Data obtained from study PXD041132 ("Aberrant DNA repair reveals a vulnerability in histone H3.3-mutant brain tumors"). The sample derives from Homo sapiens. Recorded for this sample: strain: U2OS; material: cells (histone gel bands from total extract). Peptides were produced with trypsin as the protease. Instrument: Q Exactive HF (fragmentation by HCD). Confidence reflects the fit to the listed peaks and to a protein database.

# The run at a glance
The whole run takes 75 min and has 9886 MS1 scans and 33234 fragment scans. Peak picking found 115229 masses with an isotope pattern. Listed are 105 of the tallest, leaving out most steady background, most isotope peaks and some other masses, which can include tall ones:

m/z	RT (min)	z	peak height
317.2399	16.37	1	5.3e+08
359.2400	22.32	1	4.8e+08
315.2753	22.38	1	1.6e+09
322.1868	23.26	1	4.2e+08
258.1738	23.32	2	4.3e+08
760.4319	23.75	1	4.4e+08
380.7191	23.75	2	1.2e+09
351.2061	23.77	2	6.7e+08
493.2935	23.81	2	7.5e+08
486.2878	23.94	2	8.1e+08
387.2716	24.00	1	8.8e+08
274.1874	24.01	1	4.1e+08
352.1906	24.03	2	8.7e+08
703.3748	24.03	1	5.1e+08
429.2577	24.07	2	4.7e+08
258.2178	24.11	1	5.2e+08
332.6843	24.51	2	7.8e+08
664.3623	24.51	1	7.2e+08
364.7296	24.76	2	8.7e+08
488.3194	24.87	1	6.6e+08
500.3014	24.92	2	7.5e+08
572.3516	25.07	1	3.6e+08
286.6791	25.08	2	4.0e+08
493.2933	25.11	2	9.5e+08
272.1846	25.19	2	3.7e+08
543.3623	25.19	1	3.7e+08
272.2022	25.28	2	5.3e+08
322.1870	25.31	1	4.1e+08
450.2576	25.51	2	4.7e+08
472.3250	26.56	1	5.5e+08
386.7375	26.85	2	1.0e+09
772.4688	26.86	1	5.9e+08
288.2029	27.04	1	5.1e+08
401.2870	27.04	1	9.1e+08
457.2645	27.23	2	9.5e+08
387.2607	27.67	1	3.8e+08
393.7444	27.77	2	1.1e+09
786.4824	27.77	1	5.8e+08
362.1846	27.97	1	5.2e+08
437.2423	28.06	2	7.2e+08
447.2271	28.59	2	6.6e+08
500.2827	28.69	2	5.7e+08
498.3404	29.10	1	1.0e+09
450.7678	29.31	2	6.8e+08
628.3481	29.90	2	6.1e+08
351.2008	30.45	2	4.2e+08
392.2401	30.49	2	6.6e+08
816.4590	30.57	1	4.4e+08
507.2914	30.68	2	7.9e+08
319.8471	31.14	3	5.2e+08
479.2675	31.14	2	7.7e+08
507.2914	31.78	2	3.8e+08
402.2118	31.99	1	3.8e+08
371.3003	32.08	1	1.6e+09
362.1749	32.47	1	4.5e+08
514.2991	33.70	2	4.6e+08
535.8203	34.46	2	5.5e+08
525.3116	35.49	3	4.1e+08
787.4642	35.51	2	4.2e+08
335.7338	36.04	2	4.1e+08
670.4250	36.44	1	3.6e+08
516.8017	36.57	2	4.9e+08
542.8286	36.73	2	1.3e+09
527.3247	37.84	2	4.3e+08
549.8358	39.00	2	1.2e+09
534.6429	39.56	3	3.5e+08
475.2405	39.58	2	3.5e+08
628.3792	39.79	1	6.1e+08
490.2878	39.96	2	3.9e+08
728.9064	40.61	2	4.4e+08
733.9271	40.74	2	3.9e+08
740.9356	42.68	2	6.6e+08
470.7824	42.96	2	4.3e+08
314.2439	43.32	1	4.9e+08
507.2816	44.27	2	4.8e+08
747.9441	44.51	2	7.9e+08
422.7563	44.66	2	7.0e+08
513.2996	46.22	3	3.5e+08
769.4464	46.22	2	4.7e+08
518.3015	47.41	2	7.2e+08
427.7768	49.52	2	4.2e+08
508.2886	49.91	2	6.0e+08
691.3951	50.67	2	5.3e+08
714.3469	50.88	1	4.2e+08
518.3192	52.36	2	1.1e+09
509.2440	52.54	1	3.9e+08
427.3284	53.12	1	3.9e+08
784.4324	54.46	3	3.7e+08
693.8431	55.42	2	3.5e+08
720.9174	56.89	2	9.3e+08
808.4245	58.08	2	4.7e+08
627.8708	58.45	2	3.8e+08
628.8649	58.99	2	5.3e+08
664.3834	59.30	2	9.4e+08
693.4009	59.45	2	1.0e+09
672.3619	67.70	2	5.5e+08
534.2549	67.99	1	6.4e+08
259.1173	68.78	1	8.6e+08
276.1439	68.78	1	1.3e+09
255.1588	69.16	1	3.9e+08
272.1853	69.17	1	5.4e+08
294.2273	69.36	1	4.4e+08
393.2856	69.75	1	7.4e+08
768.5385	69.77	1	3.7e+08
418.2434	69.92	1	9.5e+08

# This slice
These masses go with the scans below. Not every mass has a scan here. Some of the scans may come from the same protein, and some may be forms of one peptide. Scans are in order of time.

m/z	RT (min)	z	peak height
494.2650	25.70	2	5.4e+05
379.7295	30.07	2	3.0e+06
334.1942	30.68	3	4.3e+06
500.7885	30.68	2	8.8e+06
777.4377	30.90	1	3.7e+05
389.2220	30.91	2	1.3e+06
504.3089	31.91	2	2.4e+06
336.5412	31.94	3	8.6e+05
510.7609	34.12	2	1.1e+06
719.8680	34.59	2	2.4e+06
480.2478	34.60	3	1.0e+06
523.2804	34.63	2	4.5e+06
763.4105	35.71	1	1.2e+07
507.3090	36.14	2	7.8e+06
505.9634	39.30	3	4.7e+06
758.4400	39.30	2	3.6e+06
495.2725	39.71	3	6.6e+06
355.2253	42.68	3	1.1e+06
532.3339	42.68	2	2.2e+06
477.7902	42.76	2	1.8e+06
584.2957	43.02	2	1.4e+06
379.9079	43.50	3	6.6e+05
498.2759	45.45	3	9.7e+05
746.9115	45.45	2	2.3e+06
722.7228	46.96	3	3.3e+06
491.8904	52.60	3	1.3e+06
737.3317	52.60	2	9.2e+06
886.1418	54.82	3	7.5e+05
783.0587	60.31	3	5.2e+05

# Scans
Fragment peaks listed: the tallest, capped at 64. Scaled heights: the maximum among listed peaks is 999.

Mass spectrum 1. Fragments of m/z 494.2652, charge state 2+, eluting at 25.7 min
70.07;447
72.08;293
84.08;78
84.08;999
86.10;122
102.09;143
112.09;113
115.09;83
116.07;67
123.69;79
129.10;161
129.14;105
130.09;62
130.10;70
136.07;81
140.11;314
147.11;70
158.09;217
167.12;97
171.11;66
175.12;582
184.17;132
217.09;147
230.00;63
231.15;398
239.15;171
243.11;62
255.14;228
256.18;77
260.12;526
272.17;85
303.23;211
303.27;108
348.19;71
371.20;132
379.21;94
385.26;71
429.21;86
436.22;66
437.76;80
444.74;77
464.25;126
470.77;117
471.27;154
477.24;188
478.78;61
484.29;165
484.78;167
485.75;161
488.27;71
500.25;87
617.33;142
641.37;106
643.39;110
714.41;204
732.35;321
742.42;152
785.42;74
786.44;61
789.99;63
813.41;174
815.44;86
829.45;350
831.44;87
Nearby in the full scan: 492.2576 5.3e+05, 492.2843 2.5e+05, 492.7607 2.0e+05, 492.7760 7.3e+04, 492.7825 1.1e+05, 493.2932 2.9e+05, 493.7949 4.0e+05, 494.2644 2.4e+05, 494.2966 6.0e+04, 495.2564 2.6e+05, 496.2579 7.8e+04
Matched peaks:
* 72.08 = V immonium
* 112.09 = R-17 immonium
* 158.09 = y1-17
* 175.12 = y1
* 239.15 = b2-17
* 256.18 = b2
* 371.20 = b3
* 436.22 = y6-17(2+)
* 485.75 = parent-17(2+)
* 500.25 = b4
* 617.33 = y4
* 732.35 = y5
* 813.41 = b6
Top candidate: VRDEK[Propionyl]ER
Estimated confidence: 0.80
Alternative assignments: VRDLEAER [0.10]

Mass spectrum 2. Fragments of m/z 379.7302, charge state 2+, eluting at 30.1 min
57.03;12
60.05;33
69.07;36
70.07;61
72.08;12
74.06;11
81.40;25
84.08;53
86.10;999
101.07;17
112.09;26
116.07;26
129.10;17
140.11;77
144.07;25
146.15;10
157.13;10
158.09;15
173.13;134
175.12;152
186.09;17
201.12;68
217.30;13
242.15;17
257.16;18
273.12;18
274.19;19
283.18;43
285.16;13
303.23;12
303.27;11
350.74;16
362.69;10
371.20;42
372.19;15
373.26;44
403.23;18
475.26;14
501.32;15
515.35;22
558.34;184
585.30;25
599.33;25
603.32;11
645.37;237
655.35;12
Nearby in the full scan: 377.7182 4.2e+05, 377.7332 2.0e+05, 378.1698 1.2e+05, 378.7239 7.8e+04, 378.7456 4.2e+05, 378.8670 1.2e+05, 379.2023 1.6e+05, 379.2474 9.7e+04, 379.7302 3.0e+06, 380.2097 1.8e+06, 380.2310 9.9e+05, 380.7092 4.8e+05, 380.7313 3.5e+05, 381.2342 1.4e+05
Matched peaks:
* 60.05 = S immonium
* 72.08 = V immonium
* 86.10 = L/I immonium
* 101.07 = Q immonium
* 112.09 = R-17 immonium
* 158.09 = y1-17
* 173.13 = a2
* 175.12 = y1
* 186.09 = internal-GQ
* 201.12 = b2
* 257.16 = y2-17
* 273.12 = internal-SGQ
* 274.19 = y2
* 285.16 = internal-GQV
* 372.19 = internal-SGQV
* 373.26 = y3
* 501.32 = y4
* 558.34 = y5
* 645.37 = y6
Top candidate: ISGQVVR
Estimated confidence: 0.95
Alternative assignments: none in contention

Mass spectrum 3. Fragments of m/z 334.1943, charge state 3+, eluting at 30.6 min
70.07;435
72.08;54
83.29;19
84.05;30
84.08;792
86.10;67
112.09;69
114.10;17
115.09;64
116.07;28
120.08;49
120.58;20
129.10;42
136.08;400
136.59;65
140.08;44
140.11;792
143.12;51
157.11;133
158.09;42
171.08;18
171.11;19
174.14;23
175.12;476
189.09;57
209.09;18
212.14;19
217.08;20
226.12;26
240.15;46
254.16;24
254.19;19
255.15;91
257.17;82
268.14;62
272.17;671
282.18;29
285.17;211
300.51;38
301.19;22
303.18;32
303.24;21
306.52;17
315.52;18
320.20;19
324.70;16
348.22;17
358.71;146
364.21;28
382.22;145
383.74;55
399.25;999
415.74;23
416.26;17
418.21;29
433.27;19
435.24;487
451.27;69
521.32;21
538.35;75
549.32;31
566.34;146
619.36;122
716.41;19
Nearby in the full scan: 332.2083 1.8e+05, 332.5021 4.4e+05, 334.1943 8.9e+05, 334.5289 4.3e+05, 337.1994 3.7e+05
Matched peaks:
* 70.07 = P immonium
* 84.05 = Q-17 immonium
* 112.09 = R-17 immonium
* 136.08 = Y immonium
* 136.59 = y2(2+)
* 157.11 = y1-18
* 158.09 = y1-17
* 175.12 = y1
* 226.12 = internal-QP
* 254.16 = y2-18
* 254.19 = internal-PK[Propionyl]-28
* 255.15 = y2-17
* 257.17 = a2
* 268.14 = b2-17
* 272.17 = y2
* 282.18 = internal-PK[Propionyl]
* 285.17 = b2
* 358.71 = y5(2+)
* 364.21 = b3-18
* 382.22 = b3
* 418.21 = y3-17
* 435.24 = y3
* 538.35 = a4
* 549.32 = b4-17
* 566.34 = b4
* 619.36 = y4
* 716.41 = y5
Top candidate: RQPK[Propionyl]YPR
Estimated confidence: 0.90
Alternative assignments: none in contention

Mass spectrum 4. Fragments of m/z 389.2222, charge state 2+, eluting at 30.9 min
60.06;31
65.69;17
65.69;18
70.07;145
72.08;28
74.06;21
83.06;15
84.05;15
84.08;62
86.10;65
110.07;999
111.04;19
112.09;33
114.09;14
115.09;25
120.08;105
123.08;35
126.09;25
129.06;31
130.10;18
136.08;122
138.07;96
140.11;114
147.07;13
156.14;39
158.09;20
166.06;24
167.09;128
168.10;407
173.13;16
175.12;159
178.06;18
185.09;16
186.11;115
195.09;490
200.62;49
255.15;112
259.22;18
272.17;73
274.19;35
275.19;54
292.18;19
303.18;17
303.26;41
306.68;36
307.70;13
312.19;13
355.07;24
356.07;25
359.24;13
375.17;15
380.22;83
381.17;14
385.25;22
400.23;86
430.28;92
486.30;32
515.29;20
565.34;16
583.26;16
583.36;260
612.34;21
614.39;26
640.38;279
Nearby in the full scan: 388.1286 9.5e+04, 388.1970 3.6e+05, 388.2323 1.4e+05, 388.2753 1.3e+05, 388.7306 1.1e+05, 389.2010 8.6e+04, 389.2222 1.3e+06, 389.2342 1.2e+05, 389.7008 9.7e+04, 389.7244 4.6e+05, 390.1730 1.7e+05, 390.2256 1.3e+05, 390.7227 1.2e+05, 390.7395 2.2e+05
Matched peaks:
* 70.07 = P immonium
* 74.06 = T immonium
* 86.10 = L/I immonium
* 110.07 = H immonium
* 112.09 = R-17 immonium
* 158.09 = y1-17
* 167.09 = a2
* 175.12 = y1
* 195.09 = b2
* 255.15 = y2-17
* 272.17 = y2
* 292.18 = y5(2+)
* 380.22 = parent-18(2+)
* 385.25 = y3
* 486.30 = y4
* 565.34 = y5-18
* 583.36 = y5
* 640.38 = y6
Top candidate: HGPTIPR
Estimated confidence: 0.99
Alternative assignments: none in contention

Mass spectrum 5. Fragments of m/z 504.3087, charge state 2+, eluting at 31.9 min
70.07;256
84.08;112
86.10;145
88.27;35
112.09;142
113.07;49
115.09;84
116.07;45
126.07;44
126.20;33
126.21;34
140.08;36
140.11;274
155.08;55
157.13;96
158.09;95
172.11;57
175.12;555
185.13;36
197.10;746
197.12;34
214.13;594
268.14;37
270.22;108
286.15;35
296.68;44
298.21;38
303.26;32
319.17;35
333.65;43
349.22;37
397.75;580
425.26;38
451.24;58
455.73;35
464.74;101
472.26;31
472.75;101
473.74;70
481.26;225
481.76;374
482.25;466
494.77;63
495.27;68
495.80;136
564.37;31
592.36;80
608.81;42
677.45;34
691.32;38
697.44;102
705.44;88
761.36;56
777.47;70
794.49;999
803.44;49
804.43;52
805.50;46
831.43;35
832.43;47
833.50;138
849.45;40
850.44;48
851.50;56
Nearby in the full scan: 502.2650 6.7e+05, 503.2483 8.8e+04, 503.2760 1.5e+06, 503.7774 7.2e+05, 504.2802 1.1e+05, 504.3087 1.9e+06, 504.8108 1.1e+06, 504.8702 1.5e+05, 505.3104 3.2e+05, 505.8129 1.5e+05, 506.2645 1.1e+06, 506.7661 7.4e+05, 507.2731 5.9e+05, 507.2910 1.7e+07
Matched peaks:
* 70.07 = P immonium
* 86.10 = L/I immonium
* 112.09 = R-17 immonium
* 158.09 = y1-17
* 175.12 = y1
* 197.10 = b2-17
* 214.13 = b2
* 270.22 = internal-K[Propionyl]L-28
* 286.15 = y2-17
* 296.68 = b5(2+)
* 298.21 = internal-K[Propionyl]L
* 349.22 = y5(2+)
* 397.75 = y6(2+)
* 495.80 = parent-17(2+)
* 564.37 = a5
* 592.36 = b5
* 677.45 = a6
* 697.44 = y5
* 705.44 = b6
* 777.47 = y6-17
* 794.49 = y6
* 833.50 = b7
Top candidate: GRPPK[Propionyl]LQR
Estimated confidence: 0.85
Alternative assignments: none in contention

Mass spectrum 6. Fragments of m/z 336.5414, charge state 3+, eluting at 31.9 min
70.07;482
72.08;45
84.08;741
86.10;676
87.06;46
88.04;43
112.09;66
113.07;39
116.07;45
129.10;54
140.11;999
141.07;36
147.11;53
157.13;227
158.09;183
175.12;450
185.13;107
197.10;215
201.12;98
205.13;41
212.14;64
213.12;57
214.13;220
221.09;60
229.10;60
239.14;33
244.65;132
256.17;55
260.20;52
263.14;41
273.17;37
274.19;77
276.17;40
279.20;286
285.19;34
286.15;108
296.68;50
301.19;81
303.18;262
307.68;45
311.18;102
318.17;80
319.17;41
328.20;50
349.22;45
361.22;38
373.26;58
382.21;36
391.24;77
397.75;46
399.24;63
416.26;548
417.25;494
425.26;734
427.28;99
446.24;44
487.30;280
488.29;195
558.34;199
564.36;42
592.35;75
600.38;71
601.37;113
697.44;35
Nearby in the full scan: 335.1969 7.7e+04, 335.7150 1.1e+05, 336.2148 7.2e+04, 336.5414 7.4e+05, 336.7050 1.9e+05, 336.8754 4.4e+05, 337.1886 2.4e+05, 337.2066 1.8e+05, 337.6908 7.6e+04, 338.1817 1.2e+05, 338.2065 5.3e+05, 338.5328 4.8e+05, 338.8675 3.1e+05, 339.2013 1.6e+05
Same neutral mass as scan 5, at another charge and at about the same time. Shared peaks include that scan's b2, b5, b5(2+), y1, y5, y5(2+) and y6(2+).
Matched peaks:
* 70.07 = P immonium
* 86.10 = L/I immonium
* 112.09 = R-17 immonium
* 158.09 = y1-17
* 175.12 = y1
* 197.10 = b2-17
* 214.13 = b2
* 286.15 = y2-17
* 296.68 = b5(2+)
* 303.18 = y2
* 311.18 = b3
* 349.22 = y5(2+)
* 397.75 = y6(2+)
* 399.24 = y3-17
* 416.26 = y3
* 564.36 = a5
* 592.35 = b5
* 600.38 = y4
* 697.44 = y5
Top candidate: GRPPK[Propionyl]LQR
Estimated confidence: 0.90
Alternative assignments: none in contention

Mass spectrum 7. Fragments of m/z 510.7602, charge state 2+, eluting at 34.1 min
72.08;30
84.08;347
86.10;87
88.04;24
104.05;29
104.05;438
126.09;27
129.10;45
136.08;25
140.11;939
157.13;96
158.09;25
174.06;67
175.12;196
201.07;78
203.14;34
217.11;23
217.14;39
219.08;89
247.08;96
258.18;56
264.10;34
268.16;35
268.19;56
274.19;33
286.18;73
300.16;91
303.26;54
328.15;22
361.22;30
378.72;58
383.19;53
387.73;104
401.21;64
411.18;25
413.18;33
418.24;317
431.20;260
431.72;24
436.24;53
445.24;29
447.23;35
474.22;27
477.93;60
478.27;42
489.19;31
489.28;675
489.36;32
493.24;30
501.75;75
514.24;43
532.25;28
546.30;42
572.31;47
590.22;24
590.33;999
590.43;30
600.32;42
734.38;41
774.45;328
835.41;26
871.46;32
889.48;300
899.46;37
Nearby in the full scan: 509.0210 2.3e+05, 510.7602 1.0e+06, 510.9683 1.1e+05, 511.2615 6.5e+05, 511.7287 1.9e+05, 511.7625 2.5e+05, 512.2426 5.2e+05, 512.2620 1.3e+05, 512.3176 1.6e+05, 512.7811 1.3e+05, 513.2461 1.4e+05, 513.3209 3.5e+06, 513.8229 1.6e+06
Matched peaks:
* 72.08 = V immonium
* 88.04 = D immonium
* 104.05 = M immonium
* 158.09 = y1-17
* 175.12 = y1
* 219.08 = a2
* 247.08 = b2
* 258.18 = internal-K[Propionyl]T-28
* 268.16 = internal-K[Propionyl]T-18
* 274.19 = y2
* 286.18 = internal-K[Propionyl]T
* 300.16 = internal-DK[Propionyl]
* 361.22 = y3
* 378.72 = y7-18(2+)
* 383.19 = internal-DK[Propionyl]T-18
* 387.73 = y7(2+)
* 401.21 = internal-DK[Propionyl]T
* 413.18 = b3-18
* 418.24 = y4
* 431.20 = b3
* 436.24 = y8-18(2+)
* 445.24 = y8(2+)
* 489.28 = y5
* 501.75 = parent-18(2+)
* 514.24 = b4-18
* 532.25 = b4
* 572.31 = y6-18
* 590.33 = y6
* 774.45 = y7
* 871.46 = y8-18
* 889.48 = y8
Top candidate: MDK[Propionyl]TAGSVR
Estimated confidence: 0.90
Alternative assignments: none in contention

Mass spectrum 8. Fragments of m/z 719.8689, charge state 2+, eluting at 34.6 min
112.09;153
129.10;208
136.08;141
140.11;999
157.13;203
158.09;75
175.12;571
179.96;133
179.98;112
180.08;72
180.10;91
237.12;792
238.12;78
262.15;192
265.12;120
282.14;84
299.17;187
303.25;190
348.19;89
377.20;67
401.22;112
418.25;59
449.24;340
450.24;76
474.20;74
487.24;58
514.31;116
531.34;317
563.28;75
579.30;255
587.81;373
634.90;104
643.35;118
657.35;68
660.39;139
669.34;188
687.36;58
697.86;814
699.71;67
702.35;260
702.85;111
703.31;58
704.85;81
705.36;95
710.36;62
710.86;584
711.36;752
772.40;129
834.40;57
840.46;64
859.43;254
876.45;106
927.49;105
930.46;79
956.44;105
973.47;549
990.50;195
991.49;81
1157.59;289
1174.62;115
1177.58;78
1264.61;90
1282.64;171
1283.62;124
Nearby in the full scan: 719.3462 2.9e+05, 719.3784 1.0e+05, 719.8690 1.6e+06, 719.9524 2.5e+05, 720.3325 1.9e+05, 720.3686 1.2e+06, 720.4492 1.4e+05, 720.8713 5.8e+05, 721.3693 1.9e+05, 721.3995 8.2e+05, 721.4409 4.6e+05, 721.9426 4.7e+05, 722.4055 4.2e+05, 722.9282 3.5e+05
Matched peaks:
* 112.09 = R-17 immonium
* 136.08 = Y immonium
* 158.09 = y1-17
* 175.12 = y1
* 237.12 = a2
* 262.15 = y2
* 265.12 = b2
* 299.17 = internal-K[Propionyl]N
* 348.19 = internal-YK[Propionyl]
* 401.22 = y3-17
* 418.25 = y3
* 449.24 = b3
* 487.24 = y8-17(2+)
* 514.31 = y4-17
* 531.34 = y4
* 563.28 = b4
* 579.30 = y9-17(2+)
* 587.81 = y9(2+)
* 643.35 = y5-17
* 660.39 = y5
* 669.34 = y10(2+)
* 710.86 = parent-18(2+)
* 711.36 = parent-17(2+)
* 772.40 = y6-17
* 859.43 = y7-17
* 876.45 = y7
* 973.47 = y8-17
* 990.50 = y8
* 1157.59 = y9-17
* 1174.62 = y9
* 1177.58 = b9
* 1264.61 = b10
Top candidate: TYK[Propionyl]NSEELRSR
Estimated confidence: 0.90
Alternative assignments: none in contention

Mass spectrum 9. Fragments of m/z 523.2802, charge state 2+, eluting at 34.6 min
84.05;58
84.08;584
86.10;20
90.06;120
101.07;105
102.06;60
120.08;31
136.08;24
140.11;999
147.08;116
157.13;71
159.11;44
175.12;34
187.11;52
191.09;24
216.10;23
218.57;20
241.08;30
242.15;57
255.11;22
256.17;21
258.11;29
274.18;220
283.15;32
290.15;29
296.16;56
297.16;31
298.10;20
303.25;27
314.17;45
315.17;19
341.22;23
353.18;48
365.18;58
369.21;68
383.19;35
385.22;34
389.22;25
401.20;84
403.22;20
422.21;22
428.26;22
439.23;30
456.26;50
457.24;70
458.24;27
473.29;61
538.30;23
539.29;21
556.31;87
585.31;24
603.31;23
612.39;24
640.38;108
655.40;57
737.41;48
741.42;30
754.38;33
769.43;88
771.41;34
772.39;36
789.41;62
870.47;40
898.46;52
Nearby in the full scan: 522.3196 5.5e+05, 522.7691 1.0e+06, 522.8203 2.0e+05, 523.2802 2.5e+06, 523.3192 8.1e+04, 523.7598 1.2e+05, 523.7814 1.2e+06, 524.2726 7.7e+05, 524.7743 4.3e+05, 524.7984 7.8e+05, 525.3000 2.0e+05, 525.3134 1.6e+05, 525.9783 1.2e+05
Matched peaks:
* 84.05 = E-18 immonium
* 90.06 = y1
* 101.07 = Q immonium
* 102.06 = E immonium
* 159.11 = a2
* 187.11 = b2
* 256.17 = y2-18
* 274.18 = y2
* 297.16 = b3-18
* 315.17 = b3
* 403.22 = y3
* 538.30 = b5-18
* 556.31 = b5
* 754.38 = b7-18
* 772.39 = b7
Top candidate: VSQGK[Propionyl]SEK[Propionyl]A
Estimated confidence: 0.90
Alternative assignments: none in contention

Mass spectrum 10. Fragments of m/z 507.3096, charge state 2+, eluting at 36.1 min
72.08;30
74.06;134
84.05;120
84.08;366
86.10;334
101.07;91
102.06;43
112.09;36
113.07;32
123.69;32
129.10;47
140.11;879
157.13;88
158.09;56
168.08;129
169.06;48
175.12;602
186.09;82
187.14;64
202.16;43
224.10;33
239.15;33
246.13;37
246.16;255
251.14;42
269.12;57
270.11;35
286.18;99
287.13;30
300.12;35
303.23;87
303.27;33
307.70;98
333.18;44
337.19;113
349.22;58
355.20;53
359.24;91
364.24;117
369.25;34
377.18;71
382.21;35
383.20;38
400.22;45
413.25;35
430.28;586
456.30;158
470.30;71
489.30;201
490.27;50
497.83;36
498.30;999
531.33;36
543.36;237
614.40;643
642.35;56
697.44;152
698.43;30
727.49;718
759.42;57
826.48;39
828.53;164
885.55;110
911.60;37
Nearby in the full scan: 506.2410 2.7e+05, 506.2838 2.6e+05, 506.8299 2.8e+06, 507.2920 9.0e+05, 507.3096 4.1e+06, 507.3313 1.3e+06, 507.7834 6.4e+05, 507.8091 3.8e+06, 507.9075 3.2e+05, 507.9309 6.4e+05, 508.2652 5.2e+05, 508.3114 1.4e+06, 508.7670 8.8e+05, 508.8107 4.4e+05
Matched peaks:
* 74.06 = T immonium
* 84.05 = Q-17 immonium
* 86.10 = L/I immonium
* 101.07 = a1
* 112.09 = R-17 immonium
* 158.09 = a2
* 168.08 = b2-18
* 169.06 = b2-17
* 175.12 = y1
* 186.09 = b2
* 246.16 = y2
* 269.12 = b3-18
* 270.11 = b3-17
* 287.13 = b3
* 307.70 = y4(2+)
* 364.24 = y5(2+)
* 369.25 = internal-K[Propionyl]K[Propionyl]
* 382.21 = b4-18
* 383.20 = b4-17
* 400.22 = b4
* 413.25 = y3-17
* 430.28 = y3
* 498.30 = parent-18(2+)
* 614.40 = y4
* 727.49 = y5
* 828.53 = y6
* 885.55 = y7
Top candidate: QGTLK[Propionyl]K[Propionyl]AR
Estimated confidence: 0.90
Alternative assignments: none in contention

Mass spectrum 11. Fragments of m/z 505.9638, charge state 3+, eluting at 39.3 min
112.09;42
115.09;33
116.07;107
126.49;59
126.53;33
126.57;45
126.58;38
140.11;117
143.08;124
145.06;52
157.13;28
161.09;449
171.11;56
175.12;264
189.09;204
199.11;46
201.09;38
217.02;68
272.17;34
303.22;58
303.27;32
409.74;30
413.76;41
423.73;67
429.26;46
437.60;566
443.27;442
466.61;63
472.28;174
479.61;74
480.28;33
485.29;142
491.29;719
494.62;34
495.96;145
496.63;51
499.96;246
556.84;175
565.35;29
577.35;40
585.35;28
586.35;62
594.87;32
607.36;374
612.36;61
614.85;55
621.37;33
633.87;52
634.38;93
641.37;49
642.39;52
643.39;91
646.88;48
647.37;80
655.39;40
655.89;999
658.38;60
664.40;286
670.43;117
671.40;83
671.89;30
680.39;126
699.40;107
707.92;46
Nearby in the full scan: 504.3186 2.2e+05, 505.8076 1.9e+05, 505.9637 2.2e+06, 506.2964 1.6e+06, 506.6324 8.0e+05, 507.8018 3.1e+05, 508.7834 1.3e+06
Matched peaks:
* 112.09 = R-17 immonium
* 161.09 = a2
* 171.11 = internal-PT-28
* 175.12 = y1
* 189.09 = b2
* 199.11 = internal-PT
* 413.76 = y6(2+)
* 423.73 = b7(2+)
* 443.27 = y10(3+)
* 472.28 = y11(3+)
* 499.96 = parent-18(3+)
* 556.84 = y8-17(2+)
* 565.35 = y8(2+)
* 607.36 = y9-17(2+)
* 614.85 = b10(2+)
* 655.39 = y10-18(2+)
* 655.89 = y10-17(2+)
* 658.38 = internal-PTFRR
* 664.40 = y10(2+)
* 670.43 = y5
* 699.40 = y11-17(2+)
* 707.92 = y11(2+)
Top candidate: TSPTFRRPK[Propionyl]TLR
Estimated confidence: 0.85
Alternative assignments: none in contention

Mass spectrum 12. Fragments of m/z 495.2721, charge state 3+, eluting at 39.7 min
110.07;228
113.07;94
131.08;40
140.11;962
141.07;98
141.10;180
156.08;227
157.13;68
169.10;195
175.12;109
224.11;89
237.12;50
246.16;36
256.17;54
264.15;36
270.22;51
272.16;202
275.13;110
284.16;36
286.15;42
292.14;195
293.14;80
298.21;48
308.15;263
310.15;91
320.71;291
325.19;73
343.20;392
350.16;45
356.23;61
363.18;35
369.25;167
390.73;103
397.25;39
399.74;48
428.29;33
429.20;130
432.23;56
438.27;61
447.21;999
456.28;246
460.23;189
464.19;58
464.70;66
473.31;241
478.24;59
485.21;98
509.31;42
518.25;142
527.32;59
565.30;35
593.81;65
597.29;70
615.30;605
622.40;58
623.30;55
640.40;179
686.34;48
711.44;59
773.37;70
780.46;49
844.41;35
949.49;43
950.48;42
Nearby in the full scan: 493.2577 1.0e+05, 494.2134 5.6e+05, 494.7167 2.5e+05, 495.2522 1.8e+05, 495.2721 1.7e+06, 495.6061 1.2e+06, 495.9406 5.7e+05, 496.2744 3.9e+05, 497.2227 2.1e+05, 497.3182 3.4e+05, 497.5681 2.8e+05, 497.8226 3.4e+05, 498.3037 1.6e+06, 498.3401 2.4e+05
Matched peaks: -
Top candidate: no reliable match

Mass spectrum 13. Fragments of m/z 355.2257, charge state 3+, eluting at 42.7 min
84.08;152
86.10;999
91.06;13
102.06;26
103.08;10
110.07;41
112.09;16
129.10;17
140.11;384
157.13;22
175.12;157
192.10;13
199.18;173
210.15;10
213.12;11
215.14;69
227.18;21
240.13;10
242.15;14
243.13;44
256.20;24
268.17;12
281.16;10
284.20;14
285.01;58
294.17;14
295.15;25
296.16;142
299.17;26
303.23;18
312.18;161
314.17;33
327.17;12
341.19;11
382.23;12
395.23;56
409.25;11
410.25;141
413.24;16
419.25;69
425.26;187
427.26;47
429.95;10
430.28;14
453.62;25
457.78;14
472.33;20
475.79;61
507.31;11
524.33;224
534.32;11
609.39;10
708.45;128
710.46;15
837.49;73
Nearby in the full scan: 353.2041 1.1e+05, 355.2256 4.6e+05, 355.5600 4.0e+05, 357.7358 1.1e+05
Matched peaks:
* 86.10 = L/I immonium
* 102.06 = E immonium
* 110.07 = H immonium
* 112.09 = R-17 immonium
* 175.12 = y1
* 199.18 = a2
* 215.14 = internal-IE-28
* 227.18 = b2
* 243.13 = internal-IE
* 256.20 = internal-K[Propionyl]V-28
* 284.20 = internal-K[Propionyl]V
* 294.17 = y2-18
* 295.15 = y2-17
* 296.16 = internal-EK[Propionyl]-18
* 312.18 = y2
* 314.17 = internal-EK[Propionyl]
* 409.25 = internal-IEK[Propionyl]-18
* 410.25 = y6-18(2+)
* 419.25 = y6(2+)
* 425.26 = y3
* 427.26 = internal-IEK[Propionyl]
* 475.79 = y7(2+)
* 507.31 = y4-17
* 524.33 = y4
* 708.45 = y5
* 837.49 = y6
Top candidate: IIEK[Propionyl]VIHR
Estimated confidence: 0.90
Alternative assignments: none in contention

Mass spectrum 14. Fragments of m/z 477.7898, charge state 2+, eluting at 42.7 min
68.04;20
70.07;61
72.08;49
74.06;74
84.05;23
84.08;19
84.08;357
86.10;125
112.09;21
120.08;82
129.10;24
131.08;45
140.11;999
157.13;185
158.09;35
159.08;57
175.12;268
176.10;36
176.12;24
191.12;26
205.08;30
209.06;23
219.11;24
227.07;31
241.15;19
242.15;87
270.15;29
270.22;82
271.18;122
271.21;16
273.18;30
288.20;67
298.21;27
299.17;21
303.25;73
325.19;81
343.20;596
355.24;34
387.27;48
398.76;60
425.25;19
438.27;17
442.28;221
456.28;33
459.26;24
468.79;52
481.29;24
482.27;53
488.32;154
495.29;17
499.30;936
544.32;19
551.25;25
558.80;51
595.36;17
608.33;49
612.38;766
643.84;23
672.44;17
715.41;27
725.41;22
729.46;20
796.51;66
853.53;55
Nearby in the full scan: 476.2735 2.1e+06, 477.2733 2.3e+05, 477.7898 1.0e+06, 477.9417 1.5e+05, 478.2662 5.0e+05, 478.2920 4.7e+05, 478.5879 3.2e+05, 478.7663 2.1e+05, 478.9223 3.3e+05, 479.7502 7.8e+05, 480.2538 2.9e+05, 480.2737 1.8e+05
Matched peaks:
* 70.07 = P immonium
* 74.06 = a1
* 86.10 = L/I immonium
* 112.09 = R-17 immonium
* 131.08 = a2
* 158.09 = y1-17
* 159.08 = b2
* 175.12 = y1
* 176.12 = y1+i
* 242.15 = internal-GK[Propionyl]
* 270.22 = internal-K[Propionyl]L-28
* 271.18 = y2-17
* 288.20 = y2
* 298.21 = internal-K[Propionyl]L
* 325.19 = b3-18
* 343.20 = b3
* 355.24 = internal-GK[Propionyl]L
* 398.76 = y7(2+)
* 425.25 = y4-17
* 438.27 = b4-18
* 442.28 = y4
* 456.28 = b4
* 468.79 = parent-18(2+)
* 482.27 = y5-17
* 495.29 = b5-18
* 499.30 = y5
* 595.36 = y6-17
* 612.38 = y6
* 796.51 = y7
* 853.53 = y8
Top candidate: TGK[Propionyl]LGPGLR
Estimated confidence: 0.90
Alternative assignments: none in contention

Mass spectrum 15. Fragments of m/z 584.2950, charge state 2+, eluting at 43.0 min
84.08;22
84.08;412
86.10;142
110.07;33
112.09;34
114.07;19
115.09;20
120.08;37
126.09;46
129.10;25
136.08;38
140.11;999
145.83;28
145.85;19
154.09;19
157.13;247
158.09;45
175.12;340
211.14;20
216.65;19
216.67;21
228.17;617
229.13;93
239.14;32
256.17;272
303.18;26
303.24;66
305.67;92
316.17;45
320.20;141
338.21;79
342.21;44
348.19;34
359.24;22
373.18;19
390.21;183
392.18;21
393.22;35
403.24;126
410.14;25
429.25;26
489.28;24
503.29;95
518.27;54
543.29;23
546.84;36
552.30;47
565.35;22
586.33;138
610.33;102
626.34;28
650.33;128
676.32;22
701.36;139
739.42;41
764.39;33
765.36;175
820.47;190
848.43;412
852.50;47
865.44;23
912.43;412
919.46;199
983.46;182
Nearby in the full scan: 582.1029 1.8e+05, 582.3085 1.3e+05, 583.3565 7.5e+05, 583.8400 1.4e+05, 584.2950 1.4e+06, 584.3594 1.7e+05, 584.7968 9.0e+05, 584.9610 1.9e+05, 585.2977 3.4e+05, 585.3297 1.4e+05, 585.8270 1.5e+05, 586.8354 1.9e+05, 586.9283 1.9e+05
Matched peaks:
* 86.10 = L/I immonium
* 112.09 = R-17 immonium
* 120.08 = F immonium
* 157.13 = a1
* 158.09 = y1-17
* 175.12 = y1
* 228.17 = a2
* 239.14 = b2-17
* 256.17 = b2
* 303.18 = y2
* 373.18 = y3-17
* 390.21 = y3
* 403.24 = b3
* 410.14 = internal-FDM[Oxidation]
* 503.29 = y4
* 518.27 = b4
* 552.30 = parent-64(2+)
* 586.33 = y5-64
* 650.33 = y5
* 701.36 = y6-64
* 765.36 = y6
* 848.43 = y7-64
* 912.43 = y7
* 919.46 = y8-64
* 983.46 = y8
Top candidate: K[Propionyl]AFDM[Oxidation]ISQR
Estimated confidence: 0.85
Alternative assignments: none in contention

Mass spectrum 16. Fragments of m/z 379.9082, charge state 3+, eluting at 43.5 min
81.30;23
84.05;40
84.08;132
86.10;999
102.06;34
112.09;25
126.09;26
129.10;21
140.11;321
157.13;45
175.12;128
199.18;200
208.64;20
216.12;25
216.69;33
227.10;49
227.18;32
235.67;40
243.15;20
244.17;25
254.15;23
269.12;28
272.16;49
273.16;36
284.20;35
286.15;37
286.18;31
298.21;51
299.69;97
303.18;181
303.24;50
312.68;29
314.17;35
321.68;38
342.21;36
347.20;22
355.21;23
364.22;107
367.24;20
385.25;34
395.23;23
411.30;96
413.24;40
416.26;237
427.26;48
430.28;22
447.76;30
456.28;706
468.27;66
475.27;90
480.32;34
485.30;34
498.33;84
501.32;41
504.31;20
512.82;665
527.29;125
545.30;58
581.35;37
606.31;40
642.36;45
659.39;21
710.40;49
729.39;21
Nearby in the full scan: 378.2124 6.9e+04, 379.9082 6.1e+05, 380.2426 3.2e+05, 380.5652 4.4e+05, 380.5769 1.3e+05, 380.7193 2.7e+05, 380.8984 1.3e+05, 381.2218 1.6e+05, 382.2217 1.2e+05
Matched peaks:
* 84.05 = E-18 immonium
* 86.10 = L/I immonium
* 102.06 = E immonium
* 112.09 = R-17 immonium
* 175.12 = y1
* 199.18 = a2
* 227.18 = b2
* 243.15 = y4(2+)
* 286.18 = internal-K[Propionyl]E-28
* 298.21 = internal-LK[Propionyl]
* 299.69 = y5(2+)
* 314.17 = internal-K[Propionyl]E
* 342.21 = y8(3+)
* 355.21 = y6-18(2+)
* 364.22 = y6(2+)
* 411.30 = b3
* 427.26 = internal-LK[Propionyl]E
* 447.76 = y7-17(2+)
* 456.28 = y7(2+)
* 468.27 = y4-17
* 485.30 = y4
* 504.31 = y8-17(2+)
* 512.82 = y8(2+)
* 581.35 = y5-17
* 710.40 = y6-17
Top candidate: LLK[Propionyl]ELPRGR
Estimated confidence: 0.90
Alternative assignments: none in contention

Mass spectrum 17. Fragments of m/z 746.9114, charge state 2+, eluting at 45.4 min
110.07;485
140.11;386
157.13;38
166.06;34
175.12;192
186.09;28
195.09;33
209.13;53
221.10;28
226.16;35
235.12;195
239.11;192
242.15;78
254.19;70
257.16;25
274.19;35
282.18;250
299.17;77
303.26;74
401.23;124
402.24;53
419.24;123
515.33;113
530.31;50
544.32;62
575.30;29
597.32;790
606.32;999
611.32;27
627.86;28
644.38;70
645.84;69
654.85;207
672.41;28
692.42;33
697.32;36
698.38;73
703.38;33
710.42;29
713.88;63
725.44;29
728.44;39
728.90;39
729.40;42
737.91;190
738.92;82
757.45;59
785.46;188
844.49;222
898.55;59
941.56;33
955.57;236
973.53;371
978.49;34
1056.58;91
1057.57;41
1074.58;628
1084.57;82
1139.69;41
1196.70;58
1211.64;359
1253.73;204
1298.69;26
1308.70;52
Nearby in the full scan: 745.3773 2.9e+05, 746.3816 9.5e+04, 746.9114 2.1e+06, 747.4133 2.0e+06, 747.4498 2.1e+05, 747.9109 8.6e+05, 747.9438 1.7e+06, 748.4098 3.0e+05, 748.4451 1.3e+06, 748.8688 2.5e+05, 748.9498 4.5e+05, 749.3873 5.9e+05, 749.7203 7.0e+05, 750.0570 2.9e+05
Matched peaks:
* 110.07 = H immonium
* 157.13 = a1
* 175.12 = y1
* 221.10 = internal-HT-18
* 235.12 = internal-PH
* 239.11 = internal-HT
* 242.15 = internal-LQ
* 254.19 = a2
* 257.16 = y2-17
* 274.19 = y2
* 282.18 = b2
* 401.23 = b3-18
* 402.24 = y3
* 419.24 = b3
* 515.33 = y4
* 597.32 = y10-18(2+)
* 606.32 = y10(2+)
* 644.38 = y5
* 645.84 = y11-18(2+)
* 654.85 = y11(2+)
* 737.91 = parent-18(2+)
* 757.45 = y6
* 844.49 = y7
* 973.53 = y8
* 978.49 = b8
* 1056.58 = y9-18
* 1074.58 = y9
* 1211.64 = y10
* 1308.70 = y11
Top candidate: K[Propionyl]PHTESLELQVR
Estimated confidence: 0.90
Alternative assignments: none in contention

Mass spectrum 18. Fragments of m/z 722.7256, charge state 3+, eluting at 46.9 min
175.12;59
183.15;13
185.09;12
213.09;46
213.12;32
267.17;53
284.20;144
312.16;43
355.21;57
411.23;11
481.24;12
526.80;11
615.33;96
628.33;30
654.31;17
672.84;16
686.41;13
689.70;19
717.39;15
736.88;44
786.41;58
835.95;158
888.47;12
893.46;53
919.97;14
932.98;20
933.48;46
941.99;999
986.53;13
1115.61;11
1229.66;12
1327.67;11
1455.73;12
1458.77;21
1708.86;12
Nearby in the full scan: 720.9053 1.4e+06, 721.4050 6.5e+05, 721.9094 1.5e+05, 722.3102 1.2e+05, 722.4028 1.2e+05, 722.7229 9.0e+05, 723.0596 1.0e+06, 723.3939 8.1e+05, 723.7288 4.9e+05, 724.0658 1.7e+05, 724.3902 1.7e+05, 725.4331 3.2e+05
Matched peaks:
* 175.12 = y1
* 185.09 = internal-PD-28
* 213.09 = internal-PD
* 267.17 = b2-17
* 284.20 = b2
* 312.16 = internal-PDV
* 411.23 = internal-PDVV
* 615.33 = y9(2+)
* 628.33 = y15(3+)
* 654.31 = internal-PDVVQD
* 672.84 = y10(2+)
* 686.41 = y5
* 689.70 = y16(3+)
* 736.88 = y11(2+)
* 786.41 = y12(2+)
* 835.95 = y13(2+)
* 893.46 = y14(2+)
* 932.98 = y15-18(2+)
* 933.48 = y15-17(2+)
* 941.99 = y15(2+)
* 1229.66 = y9
* 1327.67 = y10-17
* 1455.73 = y11-17
Top candidate: VK[Propionyl]PDVVQDK[Propionyl]ETERNLQR
Estimated confidence: 0.90
Alternative assignments: none in contention

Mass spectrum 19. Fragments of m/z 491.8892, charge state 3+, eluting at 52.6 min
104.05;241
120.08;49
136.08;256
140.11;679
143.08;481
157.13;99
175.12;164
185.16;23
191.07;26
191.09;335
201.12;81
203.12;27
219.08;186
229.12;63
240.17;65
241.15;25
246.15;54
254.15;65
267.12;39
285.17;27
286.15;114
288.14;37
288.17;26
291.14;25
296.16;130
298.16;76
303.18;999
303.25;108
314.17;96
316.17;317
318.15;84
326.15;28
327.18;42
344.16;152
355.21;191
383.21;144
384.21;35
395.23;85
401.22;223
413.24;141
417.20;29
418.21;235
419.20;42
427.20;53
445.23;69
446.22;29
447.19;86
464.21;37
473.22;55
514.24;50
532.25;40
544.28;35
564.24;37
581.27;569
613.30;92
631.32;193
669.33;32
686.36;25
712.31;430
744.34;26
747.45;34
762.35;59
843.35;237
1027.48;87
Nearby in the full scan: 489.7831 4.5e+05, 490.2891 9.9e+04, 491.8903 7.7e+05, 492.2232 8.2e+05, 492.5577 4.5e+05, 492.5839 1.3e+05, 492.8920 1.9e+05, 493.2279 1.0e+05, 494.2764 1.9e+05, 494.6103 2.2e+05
Matched peaks:
* 104.05 = M immonium
* 136.08 = Y immonium
* 175.12 = y1
* 191.09 = a2
* 201.12 = internal-VE-28
* 219.08 = b2
* 229.12 = internal-VE
* 285.17 = y2-18
* 286.15 = y2-17
* 288.17 = internal-K[Propionyl]M-28
* 291.14 = y4(2+)
* 296.16 = internal-EK[Propionyl]-18
* 303.18 = y2
* 314.17 = internal-EK[Propionyl]
* 316.17 = internal-K[Propionyl]M
* 318.15 = b3
* 395.23 = internal-VEK[Propionyl]-18
* 413.24 = internal-VEK[Propionyl]
* 418.21 = y3
* 447.19 = b4
* 514.24 = y7(2+)
* 544.28 = internal-MVEK[Propionyl]
* 564.24 = y4-17
* 581.27 = y4
* 613.30 = b5-18
* 631.32 = b5
* 712.31 = y5
* 744.34 = b6-18
* 762.35 = b6
* 843.35 = y6
* 1027.48 = y7
Top candidate: SMVEK[Propionyl]MMYDQR
Estimated confidence: 0.90
Alternative assignments: none in contention

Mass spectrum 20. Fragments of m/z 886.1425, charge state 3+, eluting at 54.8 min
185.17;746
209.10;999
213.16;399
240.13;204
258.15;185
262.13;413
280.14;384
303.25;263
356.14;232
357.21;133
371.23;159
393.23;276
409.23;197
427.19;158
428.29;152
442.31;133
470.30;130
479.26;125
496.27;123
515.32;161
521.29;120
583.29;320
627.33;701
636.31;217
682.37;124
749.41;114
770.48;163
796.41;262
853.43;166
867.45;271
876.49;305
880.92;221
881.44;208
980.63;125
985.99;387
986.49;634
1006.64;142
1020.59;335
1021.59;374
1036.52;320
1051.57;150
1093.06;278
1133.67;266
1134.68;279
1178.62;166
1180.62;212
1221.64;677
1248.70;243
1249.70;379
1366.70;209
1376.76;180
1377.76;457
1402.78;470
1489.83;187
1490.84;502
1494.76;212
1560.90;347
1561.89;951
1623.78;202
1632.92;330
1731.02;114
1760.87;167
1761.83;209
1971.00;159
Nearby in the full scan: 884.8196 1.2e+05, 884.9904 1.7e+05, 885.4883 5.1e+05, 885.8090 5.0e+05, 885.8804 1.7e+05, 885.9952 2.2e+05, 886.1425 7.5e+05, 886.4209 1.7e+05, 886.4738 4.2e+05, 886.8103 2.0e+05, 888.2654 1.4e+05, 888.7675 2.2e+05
Matched peaks:
* 185.17 = a2
* 213.16 = b2
* 240.13 = internal-SGI-18
* 258.15 = internal-SGI
* 357.21 = b4
* 371.23 = internal-SGII
* 409.23 = y3
* 442.31 = a5
* 470.30 = b5
* 496.27 = y4
* 583.29 = y5
* 682.37 = y6
* 796.41 = y7
* 867.45 = y8
* 880.92 = y14(2+)
* 985.99 = y16(2+)
* 986.49 = y16(2+)+i
* 1036.52 = y17(2+)
* 1051.57 = y9
* 1093.06 = y18(2+)
* 1180.62 = y10
* 1221.64 = y21(2+)
* 1366.70 = y11
* 1494.76 = y12
* 1623.78 = y13
* 1760.87 = y14
* 1971.00 = y16
Top candidate: IVSGIITPIHEQWEK[Propionyl]ANVSSPHR picked at isotope +2
Estimated confidence: 0.90
Alternative assignments: none in contention

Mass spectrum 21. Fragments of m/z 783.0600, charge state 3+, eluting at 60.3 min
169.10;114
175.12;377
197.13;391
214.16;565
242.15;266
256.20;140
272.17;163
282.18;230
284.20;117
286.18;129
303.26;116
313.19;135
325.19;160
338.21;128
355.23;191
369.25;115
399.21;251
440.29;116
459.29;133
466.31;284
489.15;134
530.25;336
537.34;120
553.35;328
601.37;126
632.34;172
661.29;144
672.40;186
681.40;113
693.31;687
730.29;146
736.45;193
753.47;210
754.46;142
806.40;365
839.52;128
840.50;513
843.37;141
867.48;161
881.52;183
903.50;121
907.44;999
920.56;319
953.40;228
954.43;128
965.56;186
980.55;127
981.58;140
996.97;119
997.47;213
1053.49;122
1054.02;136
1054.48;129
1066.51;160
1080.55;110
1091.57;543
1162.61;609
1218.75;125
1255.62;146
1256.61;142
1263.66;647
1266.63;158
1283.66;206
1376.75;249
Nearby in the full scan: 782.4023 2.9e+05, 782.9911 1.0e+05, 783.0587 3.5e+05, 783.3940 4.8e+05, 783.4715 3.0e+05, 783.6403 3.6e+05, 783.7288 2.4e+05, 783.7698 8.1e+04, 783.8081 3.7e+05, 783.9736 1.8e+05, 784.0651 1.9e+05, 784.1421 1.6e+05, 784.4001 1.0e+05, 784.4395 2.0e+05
Matched peaks:
* 175.12 = y1
* 214.16 = a2
* 242.15 = b2
* 286.18 = internal-K[Propionyl]T
* 338.21 = b3-17
* 355.23 = b3
* 399.21 = y3
* 489.15 = internal-DDEE
* 530.25 = y4
* 632.34 = y10(2+)
* 693.31 = y5
* 806.40 = y6
* 843.37 = b7
* 907.44 = y7
* 996.97 = y16(2+)
* 997.47 = y16(2+)+i
* 1066.51 = b9-18
* 1091.57 = y8
* 1162.61 = y9
* 1256.61 = b11
* 1263.66 = y10
* 1376.75 = y11
Top candidate: QLLDDEEQLTAK[Propionyl]TLYMSHR
Estimated confidence: 0.90
Alternative assignments: none in contention

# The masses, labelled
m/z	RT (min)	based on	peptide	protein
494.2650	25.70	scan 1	VRDEK[Propionyl]ER (uncertain)	ESYT1, if the peptide is right
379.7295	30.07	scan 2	ISGQVVR	MCM6
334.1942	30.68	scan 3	RQPK[Propionyl]YPR	RPL23A
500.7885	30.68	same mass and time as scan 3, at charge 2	RQPK[Propionyl]YPR	RPL23A
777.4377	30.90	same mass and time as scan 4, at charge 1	HGPTIPR	SAV1
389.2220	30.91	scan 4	HGPTIPR	SAV1
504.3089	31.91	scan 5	GRPPK[Propionyl]LQR	CMAS
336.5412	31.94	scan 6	GRPPK[Propionyl]LQR	CMAS
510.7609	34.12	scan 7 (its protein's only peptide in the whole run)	MDK[Propionyl]TAGSVR	NFKB2 (rests on one peptide)
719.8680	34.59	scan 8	TYK[Propionyl]NSEELRSR	PSMF1
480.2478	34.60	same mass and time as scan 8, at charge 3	TYK[Propionyl]NSEELRSR	PSMF1
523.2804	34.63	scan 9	VSQGK[Propionyl]SEK[Propionyl]A	TST
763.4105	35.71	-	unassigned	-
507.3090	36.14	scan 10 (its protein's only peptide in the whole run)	QGTLK[Propionyl]K[Propionyl]AR	MDK (rests on one peptide)
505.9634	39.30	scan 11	TSPTFRRPK[Propionyl]TLR	RPL23A
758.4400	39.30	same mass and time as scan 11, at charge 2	TSPTFRRPK[Propionyl]TLR	RPL23A
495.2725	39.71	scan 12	unassigned	-
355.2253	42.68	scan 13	IIEK[Propionyl]VIHR	MCM6
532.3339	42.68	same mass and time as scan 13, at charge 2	IIEK[Propionyl]VIHR	MCM6
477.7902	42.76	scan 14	TGK[Propionyl]LGPGLR	TST
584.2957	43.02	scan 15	K[Propionyl]AFDM[Oxidation]ISQR	GIPC1
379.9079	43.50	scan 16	LLK[Propionyl]ELPRGR	GIPC1
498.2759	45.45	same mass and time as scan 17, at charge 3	K[Propionyl]PHTESLELQVR	ESYT1
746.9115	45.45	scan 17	K[Propionyl]PHTESLELQVR	ESYT1
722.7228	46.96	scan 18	VK[Propionyl]PDVVQDK[Propionyl]ETERNLQR	RRP15
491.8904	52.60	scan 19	SMVEK[Propionyl]MMYDQR	NUDC
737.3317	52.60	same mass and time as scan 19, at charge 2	SMVEK[Propionyl]MMYDQR	NUDC
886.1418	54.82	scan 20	IVSGIITPIHEQWEK[Propionyl]ANVSSPHR picked at isotope +2	PSMF1
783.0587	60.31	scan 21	QLLDDEEQLTAK[Propionyl]TLYMSHR	ESYT1

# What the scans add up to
- Scans 2 and 13: 2 peptides of DNA replication licensing factor MCM6 (MCM6, Q14566). These scans cover residues 137-143 and 772-779 of its 821 residues.
- Scans 3 and 11: 2 peptides of Large ribosomal subunit protein uL23 (RPL23A, P62750). These scans cover residues 42-53 and 56-62 of its 156 residues.
- Scans 8 and 20: 2 peptides of Proteasome inhibitor PI31 subunit (PSMF1, Q92530). These scans cover residues 123-156 of its 271 residues.
- Scans 9 and 14: 2 peptides of Thiosulfate sulfurtransferase (TST, Q16762). These scans cover residues 22-30 and 289-297 of its 297 residues.
- Scans 15 and 16: 2 peptides of PDZ domain-containing protein GIPC1 (GIPC1, O14908). These scans cover residues 197-205 and 216-224 of its 333 residues.
- Scans 17 and 21: 2 peptides of Extended synaptotagmin-1 (ESYT1, Q9BSJ8). These scans cover residues 107-125 and 855-866 of its 1104 residues. Scan 1 may belong here too.